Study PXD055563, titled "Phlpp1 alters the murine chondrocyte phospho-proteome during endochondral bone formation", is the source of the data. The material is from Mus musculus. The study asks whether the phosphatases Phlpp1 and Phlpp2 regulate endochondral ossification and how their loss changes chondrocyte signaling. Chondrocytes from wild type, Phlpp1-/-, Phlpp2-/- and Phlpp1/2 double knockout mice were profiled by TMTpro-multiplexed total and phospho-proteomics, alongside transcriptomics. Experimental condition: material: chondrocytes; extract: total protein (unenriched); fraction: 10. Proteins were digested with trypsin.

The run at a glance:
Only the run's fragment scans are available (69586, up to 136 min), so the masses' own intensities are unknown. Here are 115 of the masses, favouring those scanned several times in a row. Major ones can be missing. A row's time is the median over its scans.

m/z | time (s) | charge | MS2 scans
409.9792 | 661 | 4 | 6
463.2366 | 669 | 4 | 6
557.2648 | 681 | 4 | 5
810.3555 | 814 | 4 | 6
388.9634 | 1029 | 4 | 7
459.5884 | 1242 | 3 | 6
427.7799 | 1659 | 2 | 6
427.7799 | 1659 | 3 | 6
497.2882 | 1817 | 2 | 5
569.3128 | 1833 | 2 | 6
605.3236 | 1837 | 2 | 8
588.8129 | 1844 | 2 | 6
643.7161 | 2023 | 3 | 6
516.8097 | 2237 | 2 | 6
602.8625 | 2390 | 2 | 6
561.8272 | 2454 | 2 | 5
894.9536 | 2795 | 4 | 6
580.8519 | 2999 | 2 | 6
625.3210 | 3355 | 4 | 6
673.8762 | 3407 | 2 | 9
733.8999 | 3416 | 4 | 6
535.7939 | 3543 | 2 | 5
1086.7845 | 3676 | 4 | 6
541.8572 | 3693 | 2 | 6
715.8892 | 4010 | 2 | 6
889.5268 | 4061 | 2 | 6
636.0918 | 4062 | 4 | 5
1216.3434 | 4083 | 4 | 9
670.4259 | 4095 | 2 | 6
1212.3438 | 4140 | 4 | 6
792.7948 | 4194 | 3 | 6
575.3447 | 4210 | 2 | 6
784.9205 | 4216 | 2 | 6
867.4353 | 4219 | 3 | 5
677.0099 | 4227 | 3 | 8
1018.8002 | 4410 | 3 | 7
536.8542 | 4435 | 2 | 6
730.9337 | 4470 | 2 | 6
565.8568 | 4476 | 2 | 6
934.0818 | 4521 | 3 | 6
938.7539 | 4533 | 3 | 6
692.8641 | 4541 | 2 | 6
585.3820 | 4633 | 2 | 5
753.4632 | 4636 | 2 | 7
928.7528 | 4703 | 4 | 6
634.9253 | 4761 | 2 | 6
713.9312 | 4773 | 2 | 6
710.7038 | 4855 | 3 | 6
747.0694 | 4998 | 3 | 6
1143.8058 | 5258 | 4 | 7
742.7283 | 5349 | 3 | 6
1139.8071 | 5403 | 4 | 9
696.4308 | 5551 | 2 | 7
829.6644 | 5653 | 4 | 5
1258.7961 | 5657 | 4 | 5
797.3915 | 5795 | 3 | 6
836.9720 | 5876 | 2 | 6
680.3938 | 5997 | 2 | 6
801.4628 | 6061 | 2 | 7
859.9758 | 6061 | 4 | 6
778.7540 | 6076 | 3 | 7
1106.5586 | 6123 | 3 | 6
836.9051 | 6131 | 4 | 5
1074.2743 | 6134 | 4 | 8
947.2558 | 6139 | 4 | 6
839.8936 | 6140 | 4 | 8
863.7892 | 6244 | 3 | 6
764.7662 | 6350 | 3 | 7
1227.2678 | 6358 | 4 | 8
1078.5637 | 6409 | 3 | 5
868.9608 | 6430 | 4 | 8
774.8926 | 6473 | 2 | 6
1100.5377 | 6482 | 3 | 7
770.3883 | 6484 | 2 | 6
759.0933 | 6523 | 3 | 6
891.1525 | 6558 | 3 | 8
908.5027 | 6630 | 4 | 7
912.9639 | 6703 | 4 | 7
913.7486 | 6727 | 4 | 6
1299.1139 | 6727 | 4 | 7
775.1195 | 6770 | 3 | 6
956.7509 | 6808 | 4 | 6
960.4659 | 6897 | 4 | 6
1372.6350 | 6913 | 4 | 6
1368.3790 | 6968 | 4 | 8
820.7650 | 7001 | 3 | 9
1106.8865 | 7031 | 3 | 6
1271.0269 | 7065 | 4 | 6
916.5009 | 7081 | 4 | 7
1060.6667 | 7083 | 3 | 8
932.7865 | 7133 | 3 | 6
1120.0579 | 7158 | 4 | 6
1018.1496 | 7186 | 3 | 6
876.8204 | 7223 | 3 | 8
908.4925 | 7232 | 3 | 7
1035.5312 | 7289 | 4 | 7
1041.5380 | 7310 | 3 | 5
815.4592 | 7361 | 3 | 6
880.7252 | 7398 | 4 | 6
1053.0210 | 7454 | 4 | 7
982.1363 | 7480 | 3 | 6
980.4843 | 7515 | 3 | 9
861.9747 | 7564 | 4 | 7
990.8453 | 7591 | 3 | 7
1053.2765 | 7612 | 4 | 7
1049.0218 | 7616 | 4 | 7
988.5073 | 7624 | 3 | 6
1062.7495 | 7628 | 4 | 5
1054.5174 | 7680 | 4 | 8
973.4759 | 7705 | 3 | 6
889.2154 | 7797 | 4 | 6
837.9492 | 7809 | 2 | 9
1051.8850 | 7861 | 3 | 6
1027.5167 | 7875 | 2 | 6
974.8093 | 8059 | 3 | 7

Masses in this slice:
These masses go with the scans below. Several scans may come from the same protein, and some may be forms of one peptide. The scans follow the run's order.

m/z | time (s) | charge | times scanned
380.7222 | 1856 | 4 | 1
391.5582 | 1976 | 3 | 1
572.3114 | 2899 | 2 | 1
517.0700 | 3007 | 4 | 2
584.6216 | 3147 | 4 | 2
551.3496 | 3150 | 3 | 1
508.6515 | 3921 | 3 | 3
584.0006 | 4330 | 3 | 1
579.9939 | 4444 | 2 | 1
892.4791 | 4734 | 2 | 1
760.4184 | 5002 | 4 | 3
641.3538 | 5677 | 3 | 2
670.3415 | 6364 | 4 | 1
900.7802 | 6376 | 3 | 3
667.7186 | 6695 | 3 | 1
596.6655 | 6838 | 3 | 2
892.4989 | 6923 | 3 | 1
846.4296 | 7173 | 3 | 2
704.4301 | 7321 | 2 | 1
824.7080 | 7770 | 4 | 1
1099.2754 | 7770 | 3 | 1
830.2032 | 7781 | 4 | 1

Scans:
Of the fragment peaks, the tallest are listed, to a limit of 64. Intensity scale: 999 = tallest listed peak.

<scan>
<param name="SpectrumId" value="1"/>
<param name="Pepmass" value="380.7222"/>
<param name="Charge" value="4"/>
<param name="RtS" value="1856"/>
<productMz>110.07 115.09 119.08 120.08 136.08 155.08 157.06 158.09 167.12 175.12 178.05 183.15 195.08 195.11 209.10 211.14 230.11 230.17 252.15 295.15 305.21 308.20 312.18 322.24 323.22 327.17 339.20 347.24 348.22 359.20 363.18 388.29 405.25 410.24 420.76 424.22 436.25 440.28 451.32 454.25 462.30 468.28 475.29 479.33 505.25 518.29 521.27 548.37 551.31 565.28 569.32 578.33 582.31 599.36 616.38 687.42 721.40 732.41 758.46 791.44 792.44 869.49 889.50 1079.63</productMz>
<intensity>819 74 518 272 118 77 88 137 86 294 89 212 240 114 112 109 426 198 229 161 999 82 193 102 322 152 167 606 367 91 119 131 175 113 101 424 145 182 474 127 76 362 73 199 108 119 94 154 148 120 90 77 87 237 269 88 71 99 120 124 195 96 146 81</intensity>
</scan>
Putative peptide: (tmtpro)-TQPPPLQAAHR
P(correct): 99%
From: Collagen alpha-3(VI) chain (Col6a3, E9PWQ3)
Matched peaks: 305.21 [intact tag]; 110.07 [immonium H]; 175.12 [y1]; 792.44 [y7]; 312.18 [y2]; 295.15 [y2-NH3]; 889.50 [y8]; 158.09 [y1-NH3]; 454.25 [y4]; 565.28 [y5-NH3]; 582.31 [y5]

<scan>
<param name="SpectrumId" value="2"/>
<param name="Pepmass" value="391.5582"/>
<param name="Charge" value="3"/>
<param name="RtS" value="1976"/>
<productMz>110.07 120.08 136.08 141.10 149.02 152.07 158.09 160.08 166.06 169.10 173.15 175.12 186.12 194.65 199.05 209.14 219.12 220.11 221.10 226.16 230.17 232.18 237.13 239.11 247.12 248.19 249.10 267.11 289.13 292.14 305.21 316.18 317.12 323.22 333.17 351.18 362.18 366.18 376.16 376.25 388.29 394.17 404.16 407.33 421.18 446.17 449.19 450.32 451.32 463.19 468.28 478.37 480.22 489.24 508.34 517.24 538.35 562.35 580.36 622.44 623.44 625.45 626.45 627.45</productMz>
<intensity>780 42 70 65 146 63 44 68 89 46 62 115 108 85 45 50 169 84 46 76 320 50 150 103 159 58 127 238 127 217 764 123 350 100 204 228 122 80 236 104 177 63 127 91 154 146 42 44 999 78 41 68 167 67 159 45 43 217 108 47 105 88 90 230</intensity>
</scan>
Putative peptide: NVHELEK(tmtpro)
P(correct): 90%
From: Myosin-10 (Myh10, Q61879) (or a close relative)
Matched peaks: 451.32 [y1]; 110.07 [immonium H]; 305.21 [intact tag]; 351.18 [b3]; 562.35 [y2-H2O]; 333.17 [b3-H2O]; 480.22 [b4]; 186.12 [a2]; 580.36 [y2]; 366.18 [int. VHE]; 463.19 [b4-NH3]; 226.16 [y1++]

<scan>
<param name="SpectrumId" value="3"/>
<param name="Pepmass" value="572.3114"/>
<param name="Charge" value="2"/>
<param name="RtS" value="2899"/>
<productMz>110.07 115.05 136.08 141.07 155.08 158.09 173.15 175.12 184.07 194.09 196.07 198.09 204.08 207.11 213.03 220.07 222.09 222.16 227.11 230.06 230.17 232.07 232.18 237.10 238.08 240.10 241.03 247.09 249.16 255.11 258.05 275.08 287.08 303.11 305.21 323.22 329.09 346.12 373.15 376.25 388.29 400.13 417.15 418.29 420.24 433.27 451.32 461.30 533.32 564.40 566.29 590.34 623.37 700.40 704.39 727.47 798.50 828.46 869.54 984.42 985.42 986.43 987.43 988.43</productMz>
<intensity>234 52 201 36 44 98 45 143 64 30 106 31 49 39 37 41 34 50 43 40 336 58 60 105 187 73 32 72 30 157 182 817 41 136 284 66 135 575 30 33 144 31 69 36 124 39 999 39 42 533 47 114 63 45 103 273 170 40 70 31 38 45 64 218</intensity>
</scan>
Putative peptide: NC(cam)AAYLK(tmtpro)
P(correct): 98%
From: Myosin-10 (Myh10, Q61879) (or a close relative)
Matched peaks: 451.32 [y1]; 275.08 [b2]; 346.12 [b3]; 564.40 [y2]; 305.21 [intact tag]; 727.47 [y3]; 136.08 [immonium Y]; 258.05 [b2-NH3]; 798.50 [y4]; 303.11 [int. C(cam)AA]; 329.09 [b3-NH3]; 247.09 [a2]; 869.54 [y5]; 417.15 [b4]; 232.07 [int. C(cam)A]; 204.08 [int. C(cam)A-CO]; 400.13 [b4-NH3]

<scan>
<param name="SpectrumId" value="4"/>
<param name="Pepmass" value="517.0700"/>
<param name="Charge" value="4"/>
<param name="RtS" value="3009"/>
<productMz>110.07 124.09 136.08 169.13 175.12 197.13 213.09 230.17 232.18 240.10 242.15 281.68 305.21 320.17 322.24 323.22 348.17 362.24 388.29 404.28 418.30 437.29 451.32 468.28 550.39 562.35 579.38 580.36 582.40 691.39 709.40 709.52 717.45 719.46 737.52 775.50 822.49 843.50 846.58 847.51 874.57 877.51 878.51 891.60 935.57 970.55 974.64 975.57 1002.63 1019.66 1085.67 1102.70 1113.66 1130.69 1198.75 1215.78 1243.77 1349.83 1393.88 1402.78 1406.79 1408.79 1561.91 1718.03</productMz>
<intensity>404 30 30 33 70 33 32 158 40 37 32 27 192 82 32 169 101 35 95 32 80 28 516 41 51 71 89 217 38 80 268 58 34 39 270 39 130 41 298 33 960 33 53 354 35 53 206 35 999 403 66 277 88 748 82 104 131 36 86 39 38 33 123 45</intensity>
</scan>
Putative peptide: (tmtpro)-K(tmtpro)HQQLLEEK(tmtpro)
P(correct): 99%
From: Myosin-10 (Myh10, Q61879)
Matched peaks: 1002.63 [b3]; 874.57 [b2]; 1130.69 [b4]; 451.32 [y1]; 110.07 [immonium H]; 846.58 [a2]; 1102.70 [a4]; 737.52 [b1]; 709.40 [y3]; 580.36 [y2]; 974.64 [a3]; 305.21 [intact tag]; 1243.77 [b5]; 822.49 [y4]; 1215.78 [a5]; 1113.66 [b4-NH3]; 691.39 [y3-H2O]; 562.35 [y2-H2O]; 709.52 [a1]; 935.57 [y5]; 242.15 [int. QL]; 281.68 [y2-H2O++]

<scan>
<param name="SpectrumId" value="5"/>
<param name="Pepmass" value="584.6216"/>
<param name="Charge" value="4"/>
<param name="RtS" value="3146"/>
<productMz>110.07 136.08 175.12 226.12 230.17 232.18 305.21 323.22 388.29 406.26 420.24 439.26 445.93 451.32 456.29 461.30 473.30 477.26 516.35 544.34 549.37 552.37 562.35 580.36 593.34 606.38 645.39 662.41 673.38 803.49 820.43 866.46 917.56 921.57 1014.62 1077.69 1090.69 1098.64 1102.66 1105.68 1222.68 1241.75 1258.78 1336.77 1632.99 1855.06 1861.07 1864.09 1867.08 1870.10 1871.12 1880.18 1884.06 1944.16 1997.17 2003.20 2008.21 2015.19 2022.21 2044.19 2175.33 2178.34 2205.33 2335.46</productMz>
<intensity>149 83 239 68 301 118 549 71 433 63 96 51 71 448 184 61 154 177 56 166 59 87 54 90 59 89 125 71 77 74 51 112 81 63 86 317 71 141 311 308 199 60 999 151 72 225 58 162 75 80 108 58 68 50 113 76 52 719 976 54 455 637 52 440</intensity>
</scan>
Putative peptide: (tmtpro)-PAATK(tmtpro)PATTK(tmtpro)PLAR
P(correct): 99%
From: Collagen alpha-3(VI) chain (Col6a3, E9PWQ3)
Matched peaks: 1258.78 [y9]; 305.21 [intact tag]; 2335.46 [prec]; 1077.69 [b5]; 175.12 [y1]; 456.29 [y4]; 544.34 [b3]; 473.30 [b2]; 645.39 [b4]; 580.36 [prec-NH3++++]; 803.49 [int. PATTK(tmtpro)]; 1090.69 [y7]; 1241.75 [y9-NH3]; 1880.18 [b10]; 516.35 [a3]; 439.26 [y4-NH3]

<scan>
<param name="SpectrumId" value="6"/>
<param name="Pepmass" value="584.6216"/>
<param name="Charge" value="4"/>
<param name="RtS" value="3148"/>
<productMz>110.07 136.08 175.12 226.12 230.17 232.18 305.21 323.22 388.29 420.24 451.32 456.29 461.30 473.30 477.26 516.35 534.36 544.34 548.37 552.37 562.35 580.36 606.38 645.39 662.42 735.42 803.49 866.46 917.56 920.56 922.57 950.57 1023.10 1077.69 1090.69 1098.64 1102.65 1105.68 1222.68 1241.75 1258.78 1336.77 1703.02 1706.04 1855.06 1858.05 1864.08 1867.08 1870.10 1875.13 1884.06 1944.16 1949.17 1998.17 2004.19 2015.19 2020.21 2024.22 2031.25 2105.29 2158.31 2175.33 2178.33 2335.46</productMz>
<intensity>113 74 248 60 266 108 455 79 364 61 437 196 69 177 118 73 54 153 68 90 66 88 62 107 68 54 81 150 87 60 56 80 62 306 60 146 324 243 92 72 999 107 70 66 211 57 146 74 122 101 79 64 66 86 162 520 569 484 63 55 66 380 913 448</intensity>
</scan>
Same precursor as scan 5 and at about the same time. Shared peaks include that scan's b2, b3, b4, b5, y1, y4, y7 and y9.
Putative peptide: (tmtpro)-PAATK(tmtpro)PATTK(tmtpro)PLAR
P(correct): 99%
From: Collagen alpha-3(VI) chain (Col6a3, E9PWQ3)
Matched peaks: 1258.78 [y9]; 305.21 [intact tag]; 2335.46 [prec]; 1077.69 [b5]; 175.12 [y1]; 456.29 [y4]; 473.30 [b2]; 544.34 [b3]; 645.39 [b4]; 580.36 [prec-NH3++++]; 803.49 [int. PATTK(tmtpro)]; 516.35 [a3]; 1241.75 [y9-NH3]; 1090.69 [y7]

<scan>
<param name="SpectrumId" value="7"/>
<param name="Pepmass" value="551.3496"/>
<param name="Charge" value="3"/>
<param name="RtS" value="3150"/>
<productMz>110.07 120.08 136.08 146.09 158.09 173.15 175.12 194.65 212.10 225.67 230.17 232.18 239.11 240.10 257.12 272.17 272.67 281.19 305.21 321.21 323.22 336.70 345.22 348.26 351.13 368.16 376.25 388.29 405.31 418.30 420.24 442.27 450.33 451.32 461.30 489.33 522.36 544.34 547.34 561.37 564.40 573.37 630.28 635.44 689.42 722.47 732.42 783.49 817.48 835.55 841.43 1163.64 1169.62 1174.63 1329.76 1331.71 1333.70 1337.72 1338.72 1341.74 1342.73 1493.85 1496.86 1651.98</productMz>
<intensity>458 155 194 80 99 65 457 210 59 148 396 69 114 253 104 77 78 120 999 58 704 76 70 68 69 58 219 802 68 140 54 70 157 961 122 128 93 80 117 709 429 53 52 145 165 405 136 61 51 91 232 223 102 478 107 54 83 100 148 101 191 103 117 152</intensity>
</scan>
Putative peptide: K(tmtpro)QQQLSALK(tmtpro)
P(correct): 95%
From: Myosin-10 (Myh10, Q61879)
Matched peaks: 305.21 [intact tag]; 451.32 [y1]; 561.37 [b2]; 564.40 [y2]; 722.47 [y4]; 689.42 [b3]; 635.44 [y3]; 281.19 [b2++]; 835.55 [y5]; 544.34 [b2-NH3]; 272.67 [b2-NH3++]; 336.70 [b3-NH3++]; 345.22 [b3++]; 405.31 [a1]; 817.48 [b4]

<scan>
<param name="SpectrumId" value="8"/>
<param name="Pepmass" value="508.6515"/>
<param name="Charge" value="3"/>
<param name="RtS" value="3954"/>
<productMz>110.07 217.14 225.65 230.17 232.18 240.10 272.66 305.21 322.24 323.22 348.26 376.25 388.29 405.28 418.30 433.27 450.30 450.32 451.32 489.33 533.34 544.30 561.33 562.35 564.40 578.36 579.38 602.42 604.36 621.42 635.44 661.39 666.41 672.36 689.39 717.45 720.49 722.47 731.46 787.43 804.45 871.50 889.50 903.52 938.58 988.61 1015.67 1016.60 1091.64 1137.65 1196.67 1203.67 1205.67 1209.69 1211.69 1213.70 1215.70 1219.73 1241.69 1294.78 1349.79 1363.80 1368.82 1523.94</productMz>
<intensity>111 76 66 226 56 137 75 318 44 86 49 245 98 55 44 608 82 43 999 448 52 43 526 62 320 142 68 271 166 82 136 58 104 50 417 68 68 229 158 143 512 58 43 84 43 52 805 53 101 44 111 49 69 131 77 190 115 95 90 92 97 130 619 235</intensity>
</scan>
Relative to scan 7, the neutral mass is about 128.09 Da lighter. Shared peaks include that scan's y1, y2, y3 and y4. Shifted by that mass: that scan's b2 to 433.27 (b1 here), b3 to 561.33 (b2 here), b4 to 689.39 (b3 here).
Putative peptide: (tmtpro)-QQQLSALK(tmtpro)
P(correct): 99%
From: Myosin-10 (Myh10, Q61879)
Matched peaks: 451.32 [y1]; 433.27 [b1]; 561.33 [b2]; 689.39 [b3]; 564.40 [y2]; 305.21 [intact tag]; 1523.94 [prec]; 722.47 [y4]; 635.44 [y3]; 661.39 [a3]; 871.50 [b5-H2O]; 405.28 [a1]; 533.34 [a2]; 672.36 [b3-NH3]; 889.50 [b5]; 544.30 [b2-NH3]
Looks chimeric with: (tmtpro)-RVEDVLGK(tmtpro) (3+), giving 621.42 [y3]; 720.49 [y4]; 804.45 [b4]; 903.52 [b5]; 1016.60 [b6]

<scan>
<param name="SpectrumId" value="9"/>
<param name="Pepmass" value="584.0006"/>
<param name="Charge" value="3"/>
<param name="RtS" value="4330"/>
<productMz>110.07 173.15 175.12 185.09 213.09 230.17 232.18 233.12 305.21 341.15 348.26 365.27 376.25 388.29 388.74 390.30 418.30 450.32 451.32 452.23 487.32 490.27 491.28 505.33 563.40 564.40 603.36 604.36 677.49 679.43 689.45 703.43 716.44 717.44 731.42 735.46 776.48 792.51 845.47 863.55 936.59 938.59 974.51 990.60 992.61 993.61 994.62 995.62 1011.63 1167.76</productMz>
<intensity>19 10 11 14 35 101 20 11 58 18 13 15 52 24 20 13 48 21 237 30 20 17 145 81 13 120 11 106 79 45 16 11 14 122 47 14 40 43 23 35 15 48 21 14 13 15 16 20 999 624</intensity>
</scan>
Putative peptide: (tmtpro)-LSPENEPDLK(tmtpro)
P(correct): 99%
From: Ubiquitin-protein ligase E3C (Ube3c, Q80U95)
Matched peaks: 451.32 [y1]; 564.40 [y2]; 505.33 [b2]; 305.21 [intact tag]; 418.30 [b1]; 731.42 [b4]; 679.43 [y3]; 776.48 [y4]; 845.47 [b5]; 974.51 [b6]; 388.74 [y4++]; 487.32 [b2-H2O]; 341.15 [int. PEN]; 390.30 [a1]; 703.43 [a4]

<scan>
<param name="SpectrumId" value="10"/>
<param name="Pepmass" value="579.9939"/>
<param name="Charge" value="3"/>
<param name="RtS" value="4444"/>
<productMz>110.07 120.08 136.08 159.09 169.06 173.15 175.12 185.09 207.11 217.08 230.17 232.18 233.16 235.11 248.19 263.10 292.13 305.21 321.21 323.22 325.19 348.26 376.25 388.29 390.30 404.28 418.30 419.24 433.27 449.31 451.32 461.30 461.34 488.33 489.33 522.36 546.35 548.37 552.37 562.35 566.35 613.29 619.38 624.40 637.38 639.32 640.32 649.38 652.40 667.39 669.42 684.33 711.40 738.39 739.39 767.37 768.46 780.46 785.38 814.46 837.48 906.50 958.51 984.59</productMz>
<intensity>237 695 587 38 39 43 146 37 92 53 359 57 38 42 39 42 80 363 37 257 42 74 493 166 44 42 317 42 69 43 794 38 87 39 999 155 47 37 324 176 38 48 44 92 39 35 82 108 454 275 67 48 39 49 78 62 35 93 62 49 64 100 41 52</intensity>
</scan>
Putative peptide: (tmtpro)-AIYQGSFN(deam)TK(tmtpro)
P(correct): 99%
From: Collagen alpha-3(VI) chain (Col6a3, E9PWQ3)
Matched peaks: 489.33 [b2]; 451.32 [y1]; 120.08 [immonium F]; 136.08 [immonium Y]; 376.25 [b1]; 652.40 [b3]; 305.21 [intact tag]; 552.37 [y2]; 667.39 [y3]; 649.38 [y3-H2O]; 906.50 [b6-H2O]; 780.46 [b4]; 624.40 [a3]; 207.11 [int. SF-CO]; 461.34 [a2]; 292.13 [int. YQ]; 348.26 [a1]; 837.48 [b5]; 217.08 [int. N(deam)T]; 814.46 [y4]; 263.10 [int. FN(deam)]; 235.11 [int. SF]; 325.19 [y3-H2O++]; 958.51 [y6]

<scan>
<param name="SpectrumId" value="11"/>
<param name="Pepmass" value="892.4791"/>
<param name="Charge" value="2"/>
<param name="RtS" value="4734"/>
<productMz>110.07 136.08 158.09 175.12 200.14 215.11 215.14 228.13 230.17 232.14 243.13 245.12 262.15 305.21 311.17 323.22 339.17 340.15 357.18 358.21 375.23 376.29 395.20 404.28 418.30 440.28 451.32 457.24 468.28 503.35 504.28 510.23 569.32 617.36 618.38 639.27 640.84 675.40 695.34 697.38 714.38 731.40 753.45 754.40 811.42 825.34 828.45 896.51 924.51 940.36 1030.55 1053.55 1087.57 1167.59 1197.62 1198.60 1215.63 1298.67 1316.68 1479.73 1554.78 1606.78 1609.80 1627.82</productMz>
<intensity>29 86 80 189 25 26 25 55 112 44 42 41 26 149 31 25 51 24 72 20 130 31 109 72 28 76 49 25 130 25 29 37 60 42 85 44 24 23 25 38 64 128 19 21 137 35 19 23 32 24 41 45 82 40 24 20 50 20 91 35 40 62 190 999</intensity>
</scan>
Putative peptide: (tmtpro)-YTQGGLENLELSR
P(correct): 99%
From: ER membrane protein complex subunit 2 (Emc2, Q9CRD2)
Matched peaks: 175.12 [y1]; 305.21 [intact tag]; 811.42 [b5]; 375.23 [y3]; 468.28 [b1]; 731.40 [y6]; 1316.68 [y12]; 136.08 [immonium Y]; 1087.57 [y10]; 158.09 [y1-NH3]; 440.28 [a1]; 357.18 [int. LEN]; 714.38 [y6-NH3]; 569.32 [b2]; 228.13 [int. GGL]; 339.17 [int. LEN-H2O]; 1215.63 [y11]; 1053.55 [b7]; 617.36 [y5]; 245.12 [y2-NH3]; 1030.55 [y9]; 1167.59 [b8]; 697.38 [b3]; 924.51 [b6]; 504.28 [y4]; 262.15 [y2]; 1197.62 [y11-H2O]; 896.51 [a6]; 754.40 [b4]; 358.21 [y3-NH3]; 1298.67 [y12-H2O]; 1198.60 [y11-NH3]

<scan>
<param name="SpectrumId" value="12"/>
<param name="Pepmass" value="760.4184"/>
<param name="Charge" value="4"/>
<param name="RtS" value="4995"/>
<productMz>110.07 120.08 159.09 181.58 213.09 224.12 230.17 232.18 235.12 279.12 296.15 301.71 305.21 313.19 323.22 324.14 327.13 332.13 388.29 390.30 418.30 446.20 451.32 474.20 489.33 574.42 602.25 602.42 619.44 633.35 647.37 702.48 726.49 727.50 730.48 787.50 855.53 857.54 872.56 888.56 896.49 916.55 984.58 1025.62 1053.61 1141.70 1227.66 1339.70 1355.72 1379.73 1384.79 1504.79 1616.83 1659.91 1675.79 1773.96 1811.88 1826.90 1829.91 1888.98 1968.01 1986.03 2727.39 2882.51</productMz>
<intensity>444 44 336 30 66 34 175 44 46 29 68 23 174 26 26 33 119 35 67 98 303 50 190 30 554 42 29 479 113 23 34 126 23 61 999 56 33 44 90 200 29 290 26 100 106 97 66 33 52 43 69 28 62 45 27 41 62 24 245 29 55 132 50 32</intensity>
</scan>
Putative peptide: (tmtpro)-LALQWHPDNFQNEEEK(tmtpro)K(tmtpro)
P(correct): 99%
From: DnaJ homolog subfamily C member 3 (Dnajc3, Q91YW3)
Matched peaks: 730.48 [b4]; 489.33 [b2]; 602.42 [b3]; 110.07 [immonium H]; 159.09 [immonium W]; 418.30 [b1]; 916.55 [b5]; 888.56 [a5]; 451.32 [y1]; 305.21 [intact tag]; 1986.03 [y11]; 702.48 [a4]; 327.13 [int. PDN]; 1053.61 [b6]; 1025.62 [a6]; 390.30 [a1]; 1141.70 [y4]; 1384.79 [y6]; 296.15 [int. WH-CO]; 213.09 [int. PD]; 1968.01 [y11-H2O]; 235.12 [int. HP]; 1659.91 [y8]; 120.08 [immonium F]; 1379.73 [b9]; 574.42 [a3]; 1773.96 [y9]; 324.14 [int. WH]; 474.20 [int. PDNF]; 1888.98 [y10]; 602.25 [int. PDNFQ]; 313.19 [int. ALQ]; 633.35 [b8++]

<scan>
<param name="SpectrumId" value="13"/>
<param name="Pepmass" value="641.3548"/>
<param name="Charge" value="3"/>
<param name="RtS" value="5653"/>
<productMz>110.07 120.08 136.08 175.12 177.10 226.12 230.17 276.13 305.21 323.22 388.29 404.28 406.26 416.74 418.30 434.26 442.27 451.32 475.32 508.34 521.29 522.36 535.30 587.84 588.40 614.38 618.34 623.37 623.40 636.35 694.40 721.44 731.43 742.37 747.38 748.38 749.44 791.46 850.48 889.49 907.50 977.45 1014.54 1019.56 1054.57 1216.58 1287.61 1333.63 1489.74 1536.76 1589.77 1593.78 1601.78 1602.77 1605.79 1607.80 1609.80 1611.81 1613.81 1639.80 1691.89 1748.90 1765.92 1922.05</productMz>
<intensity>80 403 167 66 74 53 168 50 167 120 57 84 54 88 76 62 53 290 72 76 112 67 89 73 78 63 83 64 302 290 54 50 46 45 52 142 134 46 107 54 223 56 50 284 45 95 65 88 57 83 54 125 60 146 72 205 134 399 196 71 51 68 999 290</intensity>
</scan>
Putative peptide: (tmtpro)-EQADFAVEALAK(tmtpro) with a sodium ion in place of a proton (+21.982 Da); the site is not settled
P(correct): 90%
From: Myosin-10 (Myh10, Q61879)
Matched peaks: 120.08 [immonium F]; 451.32 [y1]; 1922.05 [prec]; 636.35 [y9-H2O++]; 305.21 [intact tag]; 748.38 [b4]; 1216.58 [b8]; 587.84 [y8++]; 522.36 [y2]; 1287.61 [b9]; 434.26 [b1]; 406.26 [a1]

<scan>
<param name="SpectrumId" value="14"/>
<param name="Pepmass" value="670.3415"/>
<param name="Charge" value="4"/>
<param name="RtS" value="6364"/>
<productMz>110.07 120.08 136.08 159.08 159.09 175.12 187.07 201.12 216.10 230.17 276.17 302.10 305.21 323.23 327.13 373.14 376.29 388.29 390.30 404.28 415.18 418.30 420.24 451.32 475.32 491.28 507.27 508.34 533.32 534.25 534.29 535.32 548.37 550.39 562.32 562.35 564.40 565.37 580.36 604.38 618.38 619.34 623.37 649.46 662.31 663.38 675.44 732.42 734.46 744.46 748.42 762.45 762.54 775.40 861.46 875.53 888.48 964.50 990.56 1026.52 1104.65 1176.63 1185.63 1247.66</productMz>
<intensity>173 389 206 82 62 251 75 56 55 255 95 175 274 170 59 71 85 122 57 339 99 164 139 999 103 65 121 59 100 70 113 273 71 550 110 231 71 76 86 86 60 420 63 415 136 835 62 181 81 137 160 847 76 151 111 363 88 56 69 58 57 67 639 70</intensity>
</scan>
Putative peptide: (tmtpro)-DAAGLESQLQDTQELLQEETR
P(correct): 99%
From: Myosin-10 (Myh10, Q61879)
Matched peaks: 619.34 [b4]; 305.21 [intact tag]; 175.12 [y1]; 732.42 [b5]; 775.40 [y6]; 420.24 [b1]; 662.31 [y5]; 861.46 [b6]; 562.32 [b3]; 276.17 [y2]; 888.48 [y7]; 534.25 [y4]; 491.28 [b2]

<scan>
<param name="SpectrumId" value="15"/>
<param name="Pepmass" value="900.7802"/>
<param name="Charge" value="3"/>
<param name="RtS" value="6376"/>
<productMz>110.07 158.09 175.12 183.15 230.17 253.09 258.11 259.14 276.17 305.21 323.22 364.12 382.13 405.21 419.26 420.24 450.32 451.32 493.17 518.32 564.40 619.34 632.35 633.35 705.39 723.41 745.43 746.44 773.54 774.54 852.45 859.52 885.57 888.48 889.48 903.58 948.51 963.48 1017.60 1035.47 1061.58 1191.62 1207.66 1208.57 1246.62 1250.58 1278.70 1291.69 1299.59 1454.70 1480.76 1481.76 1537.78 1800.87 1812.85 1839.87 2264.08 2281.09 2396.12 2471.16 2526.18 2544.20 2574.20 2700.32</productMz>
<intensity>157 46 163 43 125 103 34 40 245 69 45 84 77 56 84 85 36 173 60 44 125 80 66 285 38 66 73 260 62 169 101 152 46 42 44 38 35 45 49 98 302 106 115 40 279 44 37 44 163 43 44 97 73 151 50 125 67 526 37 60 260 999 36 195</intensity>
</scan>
Putative peptide: (tmtpro)-DAAGLESQLQDTQELLQEETR with a sodium ion in place of a proton (+21.982 Da) (unlocalised)
P(correct): 40%
From: Myosin-10 (Myh10, Q61879), if the peptide is right
Matched peaks: 2281.09 [y20]; 1246.62 [y10]; 276.17 [y2]; 2700.32 [prec]; 175.12 [y1]; 1839.87 [y15]; 420.24 [b1]; 619.34 [b4]; 305.21 [intact tag]; 2264.08 [y20-NH3]; 405.21 [y3]; 1812.85 [b14]; 158.09 [y1-NH3]; 889.48 [y7 isotope]; 1454.70 [b11]; 888.48 [y7]; 259.14 [y2-NH3]

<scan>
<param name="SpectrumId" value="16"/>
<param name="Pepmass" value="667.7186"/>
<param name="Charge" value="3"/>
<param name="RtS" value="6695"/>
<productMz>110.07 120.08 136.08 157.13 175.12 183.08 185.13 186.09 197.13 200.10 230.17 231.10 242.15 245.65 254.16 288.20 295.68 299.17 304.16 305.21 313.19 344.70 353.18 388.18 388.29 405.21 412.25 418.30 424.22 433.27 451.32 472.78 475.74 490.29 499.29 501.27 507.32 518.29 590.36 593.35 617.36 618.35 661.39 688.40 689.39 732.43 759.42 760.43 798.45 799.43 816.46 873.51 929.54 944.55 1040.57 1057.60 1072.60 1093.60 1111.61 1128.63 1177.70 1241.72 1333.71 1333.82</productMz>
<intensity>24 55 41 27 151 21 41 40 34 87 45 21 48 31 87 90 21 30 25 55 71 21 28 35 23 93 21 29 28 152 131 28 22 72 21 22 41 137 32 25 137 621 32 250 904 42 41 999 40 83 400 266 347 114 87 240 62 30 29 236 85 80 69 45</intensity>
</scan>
Putative peptide: (tmtpro)-QGQAALAQLQAVLTER
P(correct): 99%
From: Tubulin-specific chaperone C (Tbcc, Q8VCN9)
Matched peaks: 760.43 [b5]; 689.39 [b4]; 618.35 [b3]; 816.46 [y7]; 929.54 [y8]; 873.51 [b6]; 688.40 [y6]; 1057.60 [y9]; 1128.63 [y10]; 433.27 [b1]; 175.12 [y1]; 518.29 [y4]; 617.36 [y5]; 944.55 [b7]; 405.21 [y3]; 200.10 [int. QA]; 1040.57 [y9-NH3]; 799.43 [y7-NH3]; 1241.72 [y11]; 490.29 [b2]; 313.19 [int. LAQ]; 1072.60 [b8]; 305.21 [intact tag]; 242.15 [int. QL]; 732.43 [a5]; 185.13 [int. AL]; 798.45 [y7-H2O]; 186.09 [int. GQ]; 388.18 [y3-NH3]; 590.36 [a3]; 661.39 [a4]; 299.17 [int. QAV]; 1111.61 [y10-NH3]; 157.13 [int. AL-CO]; 304.16 [y2]; 501.27 [y4-NH3]; 412.25 [int. LQAV]; 231.10 [int. TE]

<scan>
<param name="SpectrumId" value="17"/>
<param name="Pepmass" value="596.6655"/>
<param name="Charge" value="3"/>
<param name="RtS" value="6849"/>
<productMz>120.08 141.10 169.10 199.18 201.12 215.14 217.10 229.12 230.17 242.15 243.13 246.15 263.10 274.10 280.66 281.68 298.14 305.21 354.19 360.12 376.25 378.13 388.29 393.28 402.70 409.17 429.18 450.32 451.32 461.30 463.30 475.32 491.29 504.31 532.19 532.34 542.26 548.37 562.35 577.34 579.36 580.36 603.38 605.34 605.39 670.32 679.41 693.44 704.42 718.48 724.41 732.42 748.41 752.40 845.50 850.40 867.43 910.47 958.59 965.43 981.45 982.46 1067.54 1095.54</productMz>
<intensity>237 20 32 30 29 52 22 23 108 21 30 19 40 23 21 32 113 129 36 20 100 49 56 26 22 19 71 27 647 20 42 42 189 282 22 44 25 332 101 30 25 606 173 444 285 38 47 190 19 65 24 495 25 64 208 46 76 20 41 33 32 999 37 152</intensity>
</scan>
Putative peptide: (tmtpro)-WNFDDLLEK(tmtpro)
P(correct): 99%
From: Developmentally-regulated GTP-binding protein 1 (Drg1, P32233)
Matched peaks: 982.46 [b5]; 451.32 [y1]; 580.36 [y2]; 605.34 [b2]; 120.08 [immonium F]; 693.44 [y3]; 491.29 [b1]; 1095.54 [b6]; 305.21 [intact tag]; 562.35 [y2-H2O]; 867.43 [b4]; 752.40 [b3]; 215.14 [int. LE-CO]; 378.13 [int. FDD]; 850.40 [b4-NH3]; 463.30 [a1]; 263.10 [int. FD]; 1067.54 [a6]; 965.43 [b5-NH3]; 281.68 [y2-H2O++]; 577.34 [a2]; 243.13 [int. LE]; 201.12 [int. DL-CO]; 724.41 [a3]; 229.12 [int. DL]

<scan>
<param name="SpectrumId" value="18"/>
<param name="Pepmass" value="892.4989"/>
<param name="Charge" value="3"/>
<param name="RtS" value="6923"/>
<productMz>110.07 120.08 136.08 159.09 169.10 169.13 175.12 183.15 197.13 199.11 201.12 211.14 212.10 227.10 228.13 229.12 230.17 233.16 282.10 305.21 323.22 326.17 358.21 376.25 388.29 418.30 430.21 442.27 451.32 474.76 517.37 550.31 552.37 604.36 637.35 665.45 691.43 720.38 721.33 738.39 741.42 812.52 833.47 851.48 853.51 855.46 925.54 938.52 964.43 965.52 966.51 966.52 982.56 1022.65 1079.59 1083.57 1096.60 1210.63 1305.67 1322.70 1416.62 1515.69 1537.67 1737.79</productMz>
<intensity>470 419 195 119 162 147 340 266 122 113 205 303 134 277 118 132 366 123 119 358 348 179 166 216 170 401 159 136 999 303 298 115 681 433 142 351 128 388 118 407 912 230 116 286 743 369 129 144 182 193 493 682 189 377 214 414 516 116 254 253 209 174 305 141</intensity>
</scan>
Putative peptide: (tmtpro)-ASSSTIN(deam)LMVNTEPLFLTK(tmtpro)
P(correct): 98%
From: Collagen alpha-3(VI) chain (Col6a3, E9PWQ3)
Matched peaks: 451.32 [y1]; 552.37 [y2]; 966.51 [b7]; 120.08 [immonium F]; 738.39 [b5]; 720.38 [b5-H2O]; 1022.65 [y6]; 305.21 [intact tag]; 665.45 [y3]; 851.48 [b6]; 812.52 [y4]; 376.25 [b1]; 1079.59 [b8]; 358.21 [int. PLF]; 637.35 [b4]; 833.47 [b6-H2O]; 1210.63 [b9]; 550.31 [b3]

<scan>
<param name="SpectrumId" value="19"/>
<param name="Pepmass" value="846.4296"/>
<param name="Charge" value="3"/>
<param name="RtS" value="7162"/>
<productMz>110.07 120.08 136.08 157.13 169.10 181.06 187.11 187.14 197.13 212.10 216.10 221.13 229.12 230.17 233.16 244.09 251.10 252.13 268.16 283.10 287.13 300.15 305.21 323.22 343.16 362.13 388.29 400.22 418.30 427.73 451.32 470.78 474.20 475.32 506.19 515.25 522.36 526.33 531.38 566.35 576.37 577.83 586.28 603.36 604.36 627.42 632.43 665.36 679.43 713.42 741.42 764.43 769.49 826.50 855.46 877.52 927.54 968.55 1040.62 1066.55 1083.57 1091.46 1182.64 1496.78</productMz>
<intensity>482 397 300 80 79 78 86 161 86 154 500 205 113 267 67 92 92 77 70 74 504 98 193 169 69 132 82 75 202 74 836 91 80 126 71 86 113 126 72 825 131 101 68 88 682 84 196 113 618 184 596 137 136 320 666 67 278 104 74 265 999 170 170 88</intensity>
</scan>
Putative peptide: SQALDAFDGADYTAAITFLDK(tmtpro)
P(correct): 99%
From: DnaJ homolog subfamily C member 3 (Dnajc3, Q91YW3)
Matched peaks: 451.32 [y1]; 566.35 [y2]; 679.43 [y3]; 287.13 [b3]; 216.10 [b2]; 120.08 [immonium F]; 826.50 [y4]; 136.08 [immonium Y]; 927.54 [y5]; 305.21 [intact tag]; 1091.46 [b11]; 300.15 [int. ALD]; 244.09 [int. DGA]; 515.25 [b5]; 400.22 [b4]; 1040.62 [y6]; 586.28 [b6]

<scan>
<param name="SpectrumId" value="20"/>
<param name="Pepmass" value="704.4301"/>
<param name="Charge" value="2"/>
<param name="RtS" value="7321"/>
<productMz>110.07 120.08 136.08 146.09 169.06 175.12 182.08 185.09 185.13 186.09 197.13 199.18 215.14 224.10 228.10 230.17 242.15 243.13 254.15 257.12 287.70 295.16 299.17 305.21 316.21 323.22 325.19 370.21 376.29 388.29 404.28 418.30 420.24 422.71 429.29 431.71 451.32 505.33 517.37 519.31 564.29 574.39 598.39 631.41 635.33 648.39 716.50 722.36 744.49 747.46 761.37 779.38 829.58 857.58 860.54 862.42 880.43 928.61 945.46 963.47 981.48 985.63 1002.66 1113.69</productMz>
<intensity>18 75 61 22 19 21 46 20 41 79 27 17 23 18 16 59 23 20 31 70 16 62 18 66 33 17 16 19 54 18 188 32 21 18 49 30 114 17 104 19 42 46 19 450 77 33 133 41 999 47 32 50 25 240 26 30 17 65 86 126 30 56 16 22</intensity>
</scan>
Putative peptide: (tmtpro)-VIGGLLAGQLY
P(correct): 99%
From: Collagen alpha-3(VI) chain (Col6a3, E9PWQ3)
Matched peaks: 744.49 [b5]; 631.41 [b4]; 857.58 [b6]; 404.28 [b1]; 716.50 [a5]; 517.37 [b2]; 186.09 [int. GQ]; 257.12 [int. AGQ]; 305.21 [intact tag]; 928.61 [b7]; 295.16 [y2]; 136.08 [immonium Y]; 985.63 [b8]; 376.29 [a1]; 182.08 [y1]; 574.39 [b3]; 185.13 [int. LA]; 829.58 [a6]; 242.15 [int. QL]; 1113.69 [b9]; 370.21 [int. LAGQ]; 299.17 [int. GQL]

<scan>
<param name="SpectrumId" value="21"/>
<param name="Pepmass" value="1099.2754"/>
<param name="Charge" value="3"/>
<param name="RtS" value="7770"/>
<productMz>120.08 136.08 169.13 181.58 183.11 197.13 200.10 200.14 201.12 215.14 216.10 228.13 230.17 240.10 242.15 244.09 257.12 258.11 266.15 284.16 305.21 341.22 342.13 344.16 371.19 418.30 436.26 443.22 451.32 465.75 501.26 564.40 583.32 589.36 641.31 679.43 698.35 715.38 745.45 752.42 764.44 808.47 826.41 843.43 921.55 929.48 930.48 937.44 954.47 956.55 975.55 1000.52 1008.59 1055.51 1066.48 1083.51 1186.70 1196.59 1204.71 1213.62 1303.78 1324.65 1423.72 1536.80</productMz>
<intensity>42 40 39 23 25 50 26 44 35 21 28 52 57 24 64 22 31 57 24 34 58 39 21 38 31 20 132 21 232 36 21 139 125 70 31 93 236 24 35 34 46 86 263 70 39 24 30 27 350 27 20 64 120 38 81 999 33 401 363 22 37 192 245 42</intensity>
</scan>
Putative peptide: (tmtpro)-MFDQQEIQVLISGAQVPVSLEDLK(tmtpro)
P(correct): 99%
From: Ubiquitin-protein ligase E3C (Ube3c, Q80U95)
Matched peaks: 1083.51 [b6]; 1196.59 [b7]; 1204.71 [y8]; 954.47 [b5]; 826.41 [b4]; 1423.72 [b9]; 698.35 [b3]; 451.32 [y1]; 1324.65 [b8]; 564.40 [y2]; 436.26 [b1]; 583.32 [b2]; 1008.59 [y6]; 679.43 [y3]; 808.47 [y4]; 1066.48 [b6-NH3]; 242.15 [int. IQ]; 305.21 [intact tag]; 258.11 [int. QE]; 228.13 [int. QV]; 197.13 [int. VP]; 200.14 [int. QV-CO]; 120.08 [immonium F]; 1536.80 [b10]; 341.22 [int. IQV]; 921.55 [y5]; 169.13 [int. VP-CO]; 344.16 [int. SGAQ]; 1055.51 [a6]; 1303.78 [y9]; 201.12 [int. IS]; 284.16 [int. PVS]; 1186.70 [y8-H2O]; 641.31 [int. PVSLED]; 257.12 [int. QQ]; 371.19 [int. QEI]; 216.10 [int. SGA]; 937.44 [b5-NH3]; 200.10 [int. AQ]; 183.11 [int. IS-H2O]; 240.10 [int. QE-H2O]; 266.15 [int. PVS-H2O]; 244.09 [int. DQ]

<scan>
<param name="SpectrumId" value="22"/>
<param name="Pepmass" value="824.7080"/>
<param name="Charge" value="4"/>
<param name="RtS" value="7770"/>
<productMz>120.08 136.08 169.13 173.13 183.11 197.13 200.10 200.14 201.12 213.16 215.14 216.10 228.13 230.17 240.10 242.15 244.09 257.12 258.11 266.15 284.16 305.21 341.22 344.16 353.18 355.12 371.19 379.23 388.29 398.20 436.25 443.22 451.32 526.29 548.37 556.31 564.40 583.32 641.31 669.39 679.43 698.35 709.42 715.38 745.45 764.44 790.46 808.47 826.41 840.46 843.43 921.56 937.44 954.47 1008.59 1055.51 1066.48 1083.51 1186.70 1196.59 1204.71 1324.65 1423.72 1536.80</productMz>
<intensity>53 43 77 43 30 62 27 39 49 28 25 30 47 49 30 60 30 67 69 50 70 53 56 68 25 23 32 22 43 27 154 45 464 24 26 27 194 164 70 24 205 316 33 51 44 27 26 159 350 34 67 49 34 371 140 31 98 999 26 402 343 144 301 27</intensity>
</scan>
Same neutral mass as scan 21, at another charge and at about the same time. The peaks in common include that scan's b10, y1, y2, y3, y4, y5, y6 and y8.
Putative peptide: (tmtpro)-MFDQQEIQVLISGAQVPVSLEDLK(tmtpro)
P(correct): 99%
From: Ubiquitin-protein ligase E3C (Ube3c, Q80U95)
Matched peaks: 1083.51 [b6]; 451.32 [y1]; 1196.59 [b7]; 954.47 [b5]; 826.41 [b4]; 1204.71 [y8]; 698.35 [b3]; 1423.72 [b9]; 679.43 [y3]; 564.40 [y2]; 583.32 [b2]; 808.47 [y4]; 436.25 [b1]; 1324.65 [b8]; 1008.59 [y6]; 1066.48 [b6-NH3]; 169.13 [int. VP-CO]; 641.31 [int. PVSLED]; 284.16 [int. PVS]; 258.11 [int. QE]; 344.16 [int. SGAQ]; 257.12 [int. QQ]; 197.13 [int. VP]; 242.15 [int. IQ]; 341.22 [int. IQV]; 305.21 [intact tag]; 120.08 [immonium F]; 266.15 [int. PVS-H2O]; 201.12 [int. IS]; 921.56 [y5]; 228.13 [int. QV]; 173.13 [int. IS-CO]; 200.14 [int. QV-CO]; 937.44 [b5-NH3]; 371.19 [int. QEI]; 1055.51 [a6]; 216.10 [int. SGA]; 240.10 [int. QE-H2O]; 244.09 [int. DQ]; 183.11 [int. IS-H2O]; 213.16 [int. VL]; 200.10 [int. AQ]; 1536.80 [b10]; 1186.70 [y8-H2O]; 790.46 [y4-H2O]; 353.18 [int. QEI-H2O]; 526.29 [int. PVSLE]

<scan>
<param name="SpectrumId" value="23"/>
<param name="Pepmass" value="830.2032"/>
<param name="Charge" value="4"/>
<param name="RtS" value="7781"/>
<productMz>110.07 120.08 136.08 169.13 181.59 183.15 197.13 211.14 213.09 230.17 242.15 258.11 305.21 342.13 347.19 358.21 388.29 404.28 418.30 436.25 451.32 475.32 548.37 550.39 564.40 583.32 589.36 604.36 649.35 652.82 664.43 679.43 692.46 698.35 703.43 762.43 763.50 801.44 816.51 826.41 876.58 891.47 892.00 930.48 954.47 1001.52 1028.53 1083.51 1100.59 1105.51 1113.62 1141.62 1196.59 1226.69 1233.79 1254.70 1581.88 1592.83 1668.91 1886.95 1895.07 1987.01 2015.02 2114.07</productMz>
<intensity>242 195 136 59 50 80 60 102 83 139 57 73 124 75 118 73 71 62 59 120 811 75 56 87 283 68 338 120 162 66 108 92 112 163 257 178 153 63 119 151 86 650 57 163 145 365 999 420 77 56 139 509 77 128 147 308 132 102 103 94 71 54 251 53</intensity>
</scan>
Putative peptide: not identified

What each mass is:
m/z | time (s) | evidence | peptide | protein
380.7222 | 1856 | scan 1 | (tmtpro)-TQPPPLQAAHR | Col6a3
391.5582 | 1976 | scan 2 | NVHELEK(tmtpro) | Myh10 (or a close relative)
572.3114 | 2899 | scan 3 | NC(cam)AAYLK(tmtpro) | Myh10 (or a close relative)
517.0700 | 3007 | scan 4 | (tmtpro)-K(tmtpro)HQQLLEEK(tmtpro) | Myh10
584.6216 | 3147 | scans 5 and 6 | (tmtpro)-PAATK(tmtpro)PATTK(tmtpro)PLAR | Col6a3
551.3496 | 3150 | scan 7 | K(tmtpro)QQQLSALK(tmtpro) | Myh10
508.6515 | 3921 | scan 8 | (tmtpro)-QQQLSALK(tmtpro) | Myh10
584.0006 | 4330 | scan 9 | (tmtpro)-LSPENEPDLK(tmtpro) | Ube3c
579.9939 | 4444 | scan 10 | (tmtpro)-AIYQGSFN(deam)TK(tmtpro) | Col6a3
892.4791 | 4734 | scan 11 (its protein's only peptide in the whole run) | (tmtpro)-YTQGGLENLELSR | Emc2 (rests on one peptide)
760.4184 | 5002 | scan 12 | (tmtpro)-LALQWHPDNFQNEEEK(tmtpro)K(tmtpro) | Dnajc3
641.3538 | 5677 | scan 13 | (tmtpro)-EQADFAVEALAK(tmtpro) + a sodium ion in place of a proton (+21.982 Da) (site open) | Myh10
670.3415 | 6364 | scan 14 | (tmtpro)-DAAGLESQLQDTQELLQEETR | Myh10
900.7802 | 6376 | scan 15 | (tmtpro)-DAAGLESQLQDTQELLQEETR plus a sodium ion in place of a proton (+21.982 Da), site not determined (only a guess) | Myh10, if the peptide is right
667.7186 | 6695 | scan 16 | (tmtpro)-QGQAALAQLQAVLTER | Tbcc
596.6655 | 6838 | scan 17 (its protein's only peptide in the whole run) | (tmtpro)-WNFDDLLEK(tmtpro) | Drg1 (rests on one peptide)
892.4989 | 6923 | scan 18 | (tmtpro)-ASSSTIN(deam)LMVNTEPLFLTK(tmtpro) | Col6a3
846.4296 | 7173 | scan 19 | SQALDAFDGADYTAAITFLDK(tmtpro) | Dnajc3
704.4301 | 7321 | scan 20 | (tmtpro)-VIGGLLAGQLY | Col6a3
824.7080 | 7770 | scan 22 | (tmtpro)-MFDQQEIQVLISGAQVPVSLEDLK(tmtpro) | Ube3c
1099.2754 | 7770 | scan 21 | (tmtpro)-MFDQQEIQVLISGAQVPVSLEDLK(tmtpro) | Ube3c
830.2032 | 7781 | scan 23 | not assigned | -

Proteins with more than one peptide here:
- Scans 1, 5, 6, 10, 18 and 20: 5 peptides of Collagen alpha-3(VI) chain (Col6a3, E9PWQ3). These scans cover residues 3093-3106, 3160-3170, 3184-3193 and 3195-3224 of its 3284 residues.
- Scans 2, 3, 4, 7, 8, 13 and 14: 7 peptides of Myosin-10 (Myh10, Q61879). These scans cover residues 415-426, 809-817, 822-828, 881-889, 1309-1329 and 1526-1532 of its 1976 residues. 2 of the peptides could also come from a close relative. Scan 15 may belong here too.
- Scans 9, 21 and 22: 2 peptides of Ubiquitin-protein ligase E3C (Ube3c, Q80U95). These scans cover residues 740-749 and 954-977 of its 1083 residues.
- Scans 12 and 19: 2 peptides of DnaJ homolog subfamily C member 3 (Dnajc3, Q91YW3). These scans cover residues 159-179 and 417-433 of its 504 residues.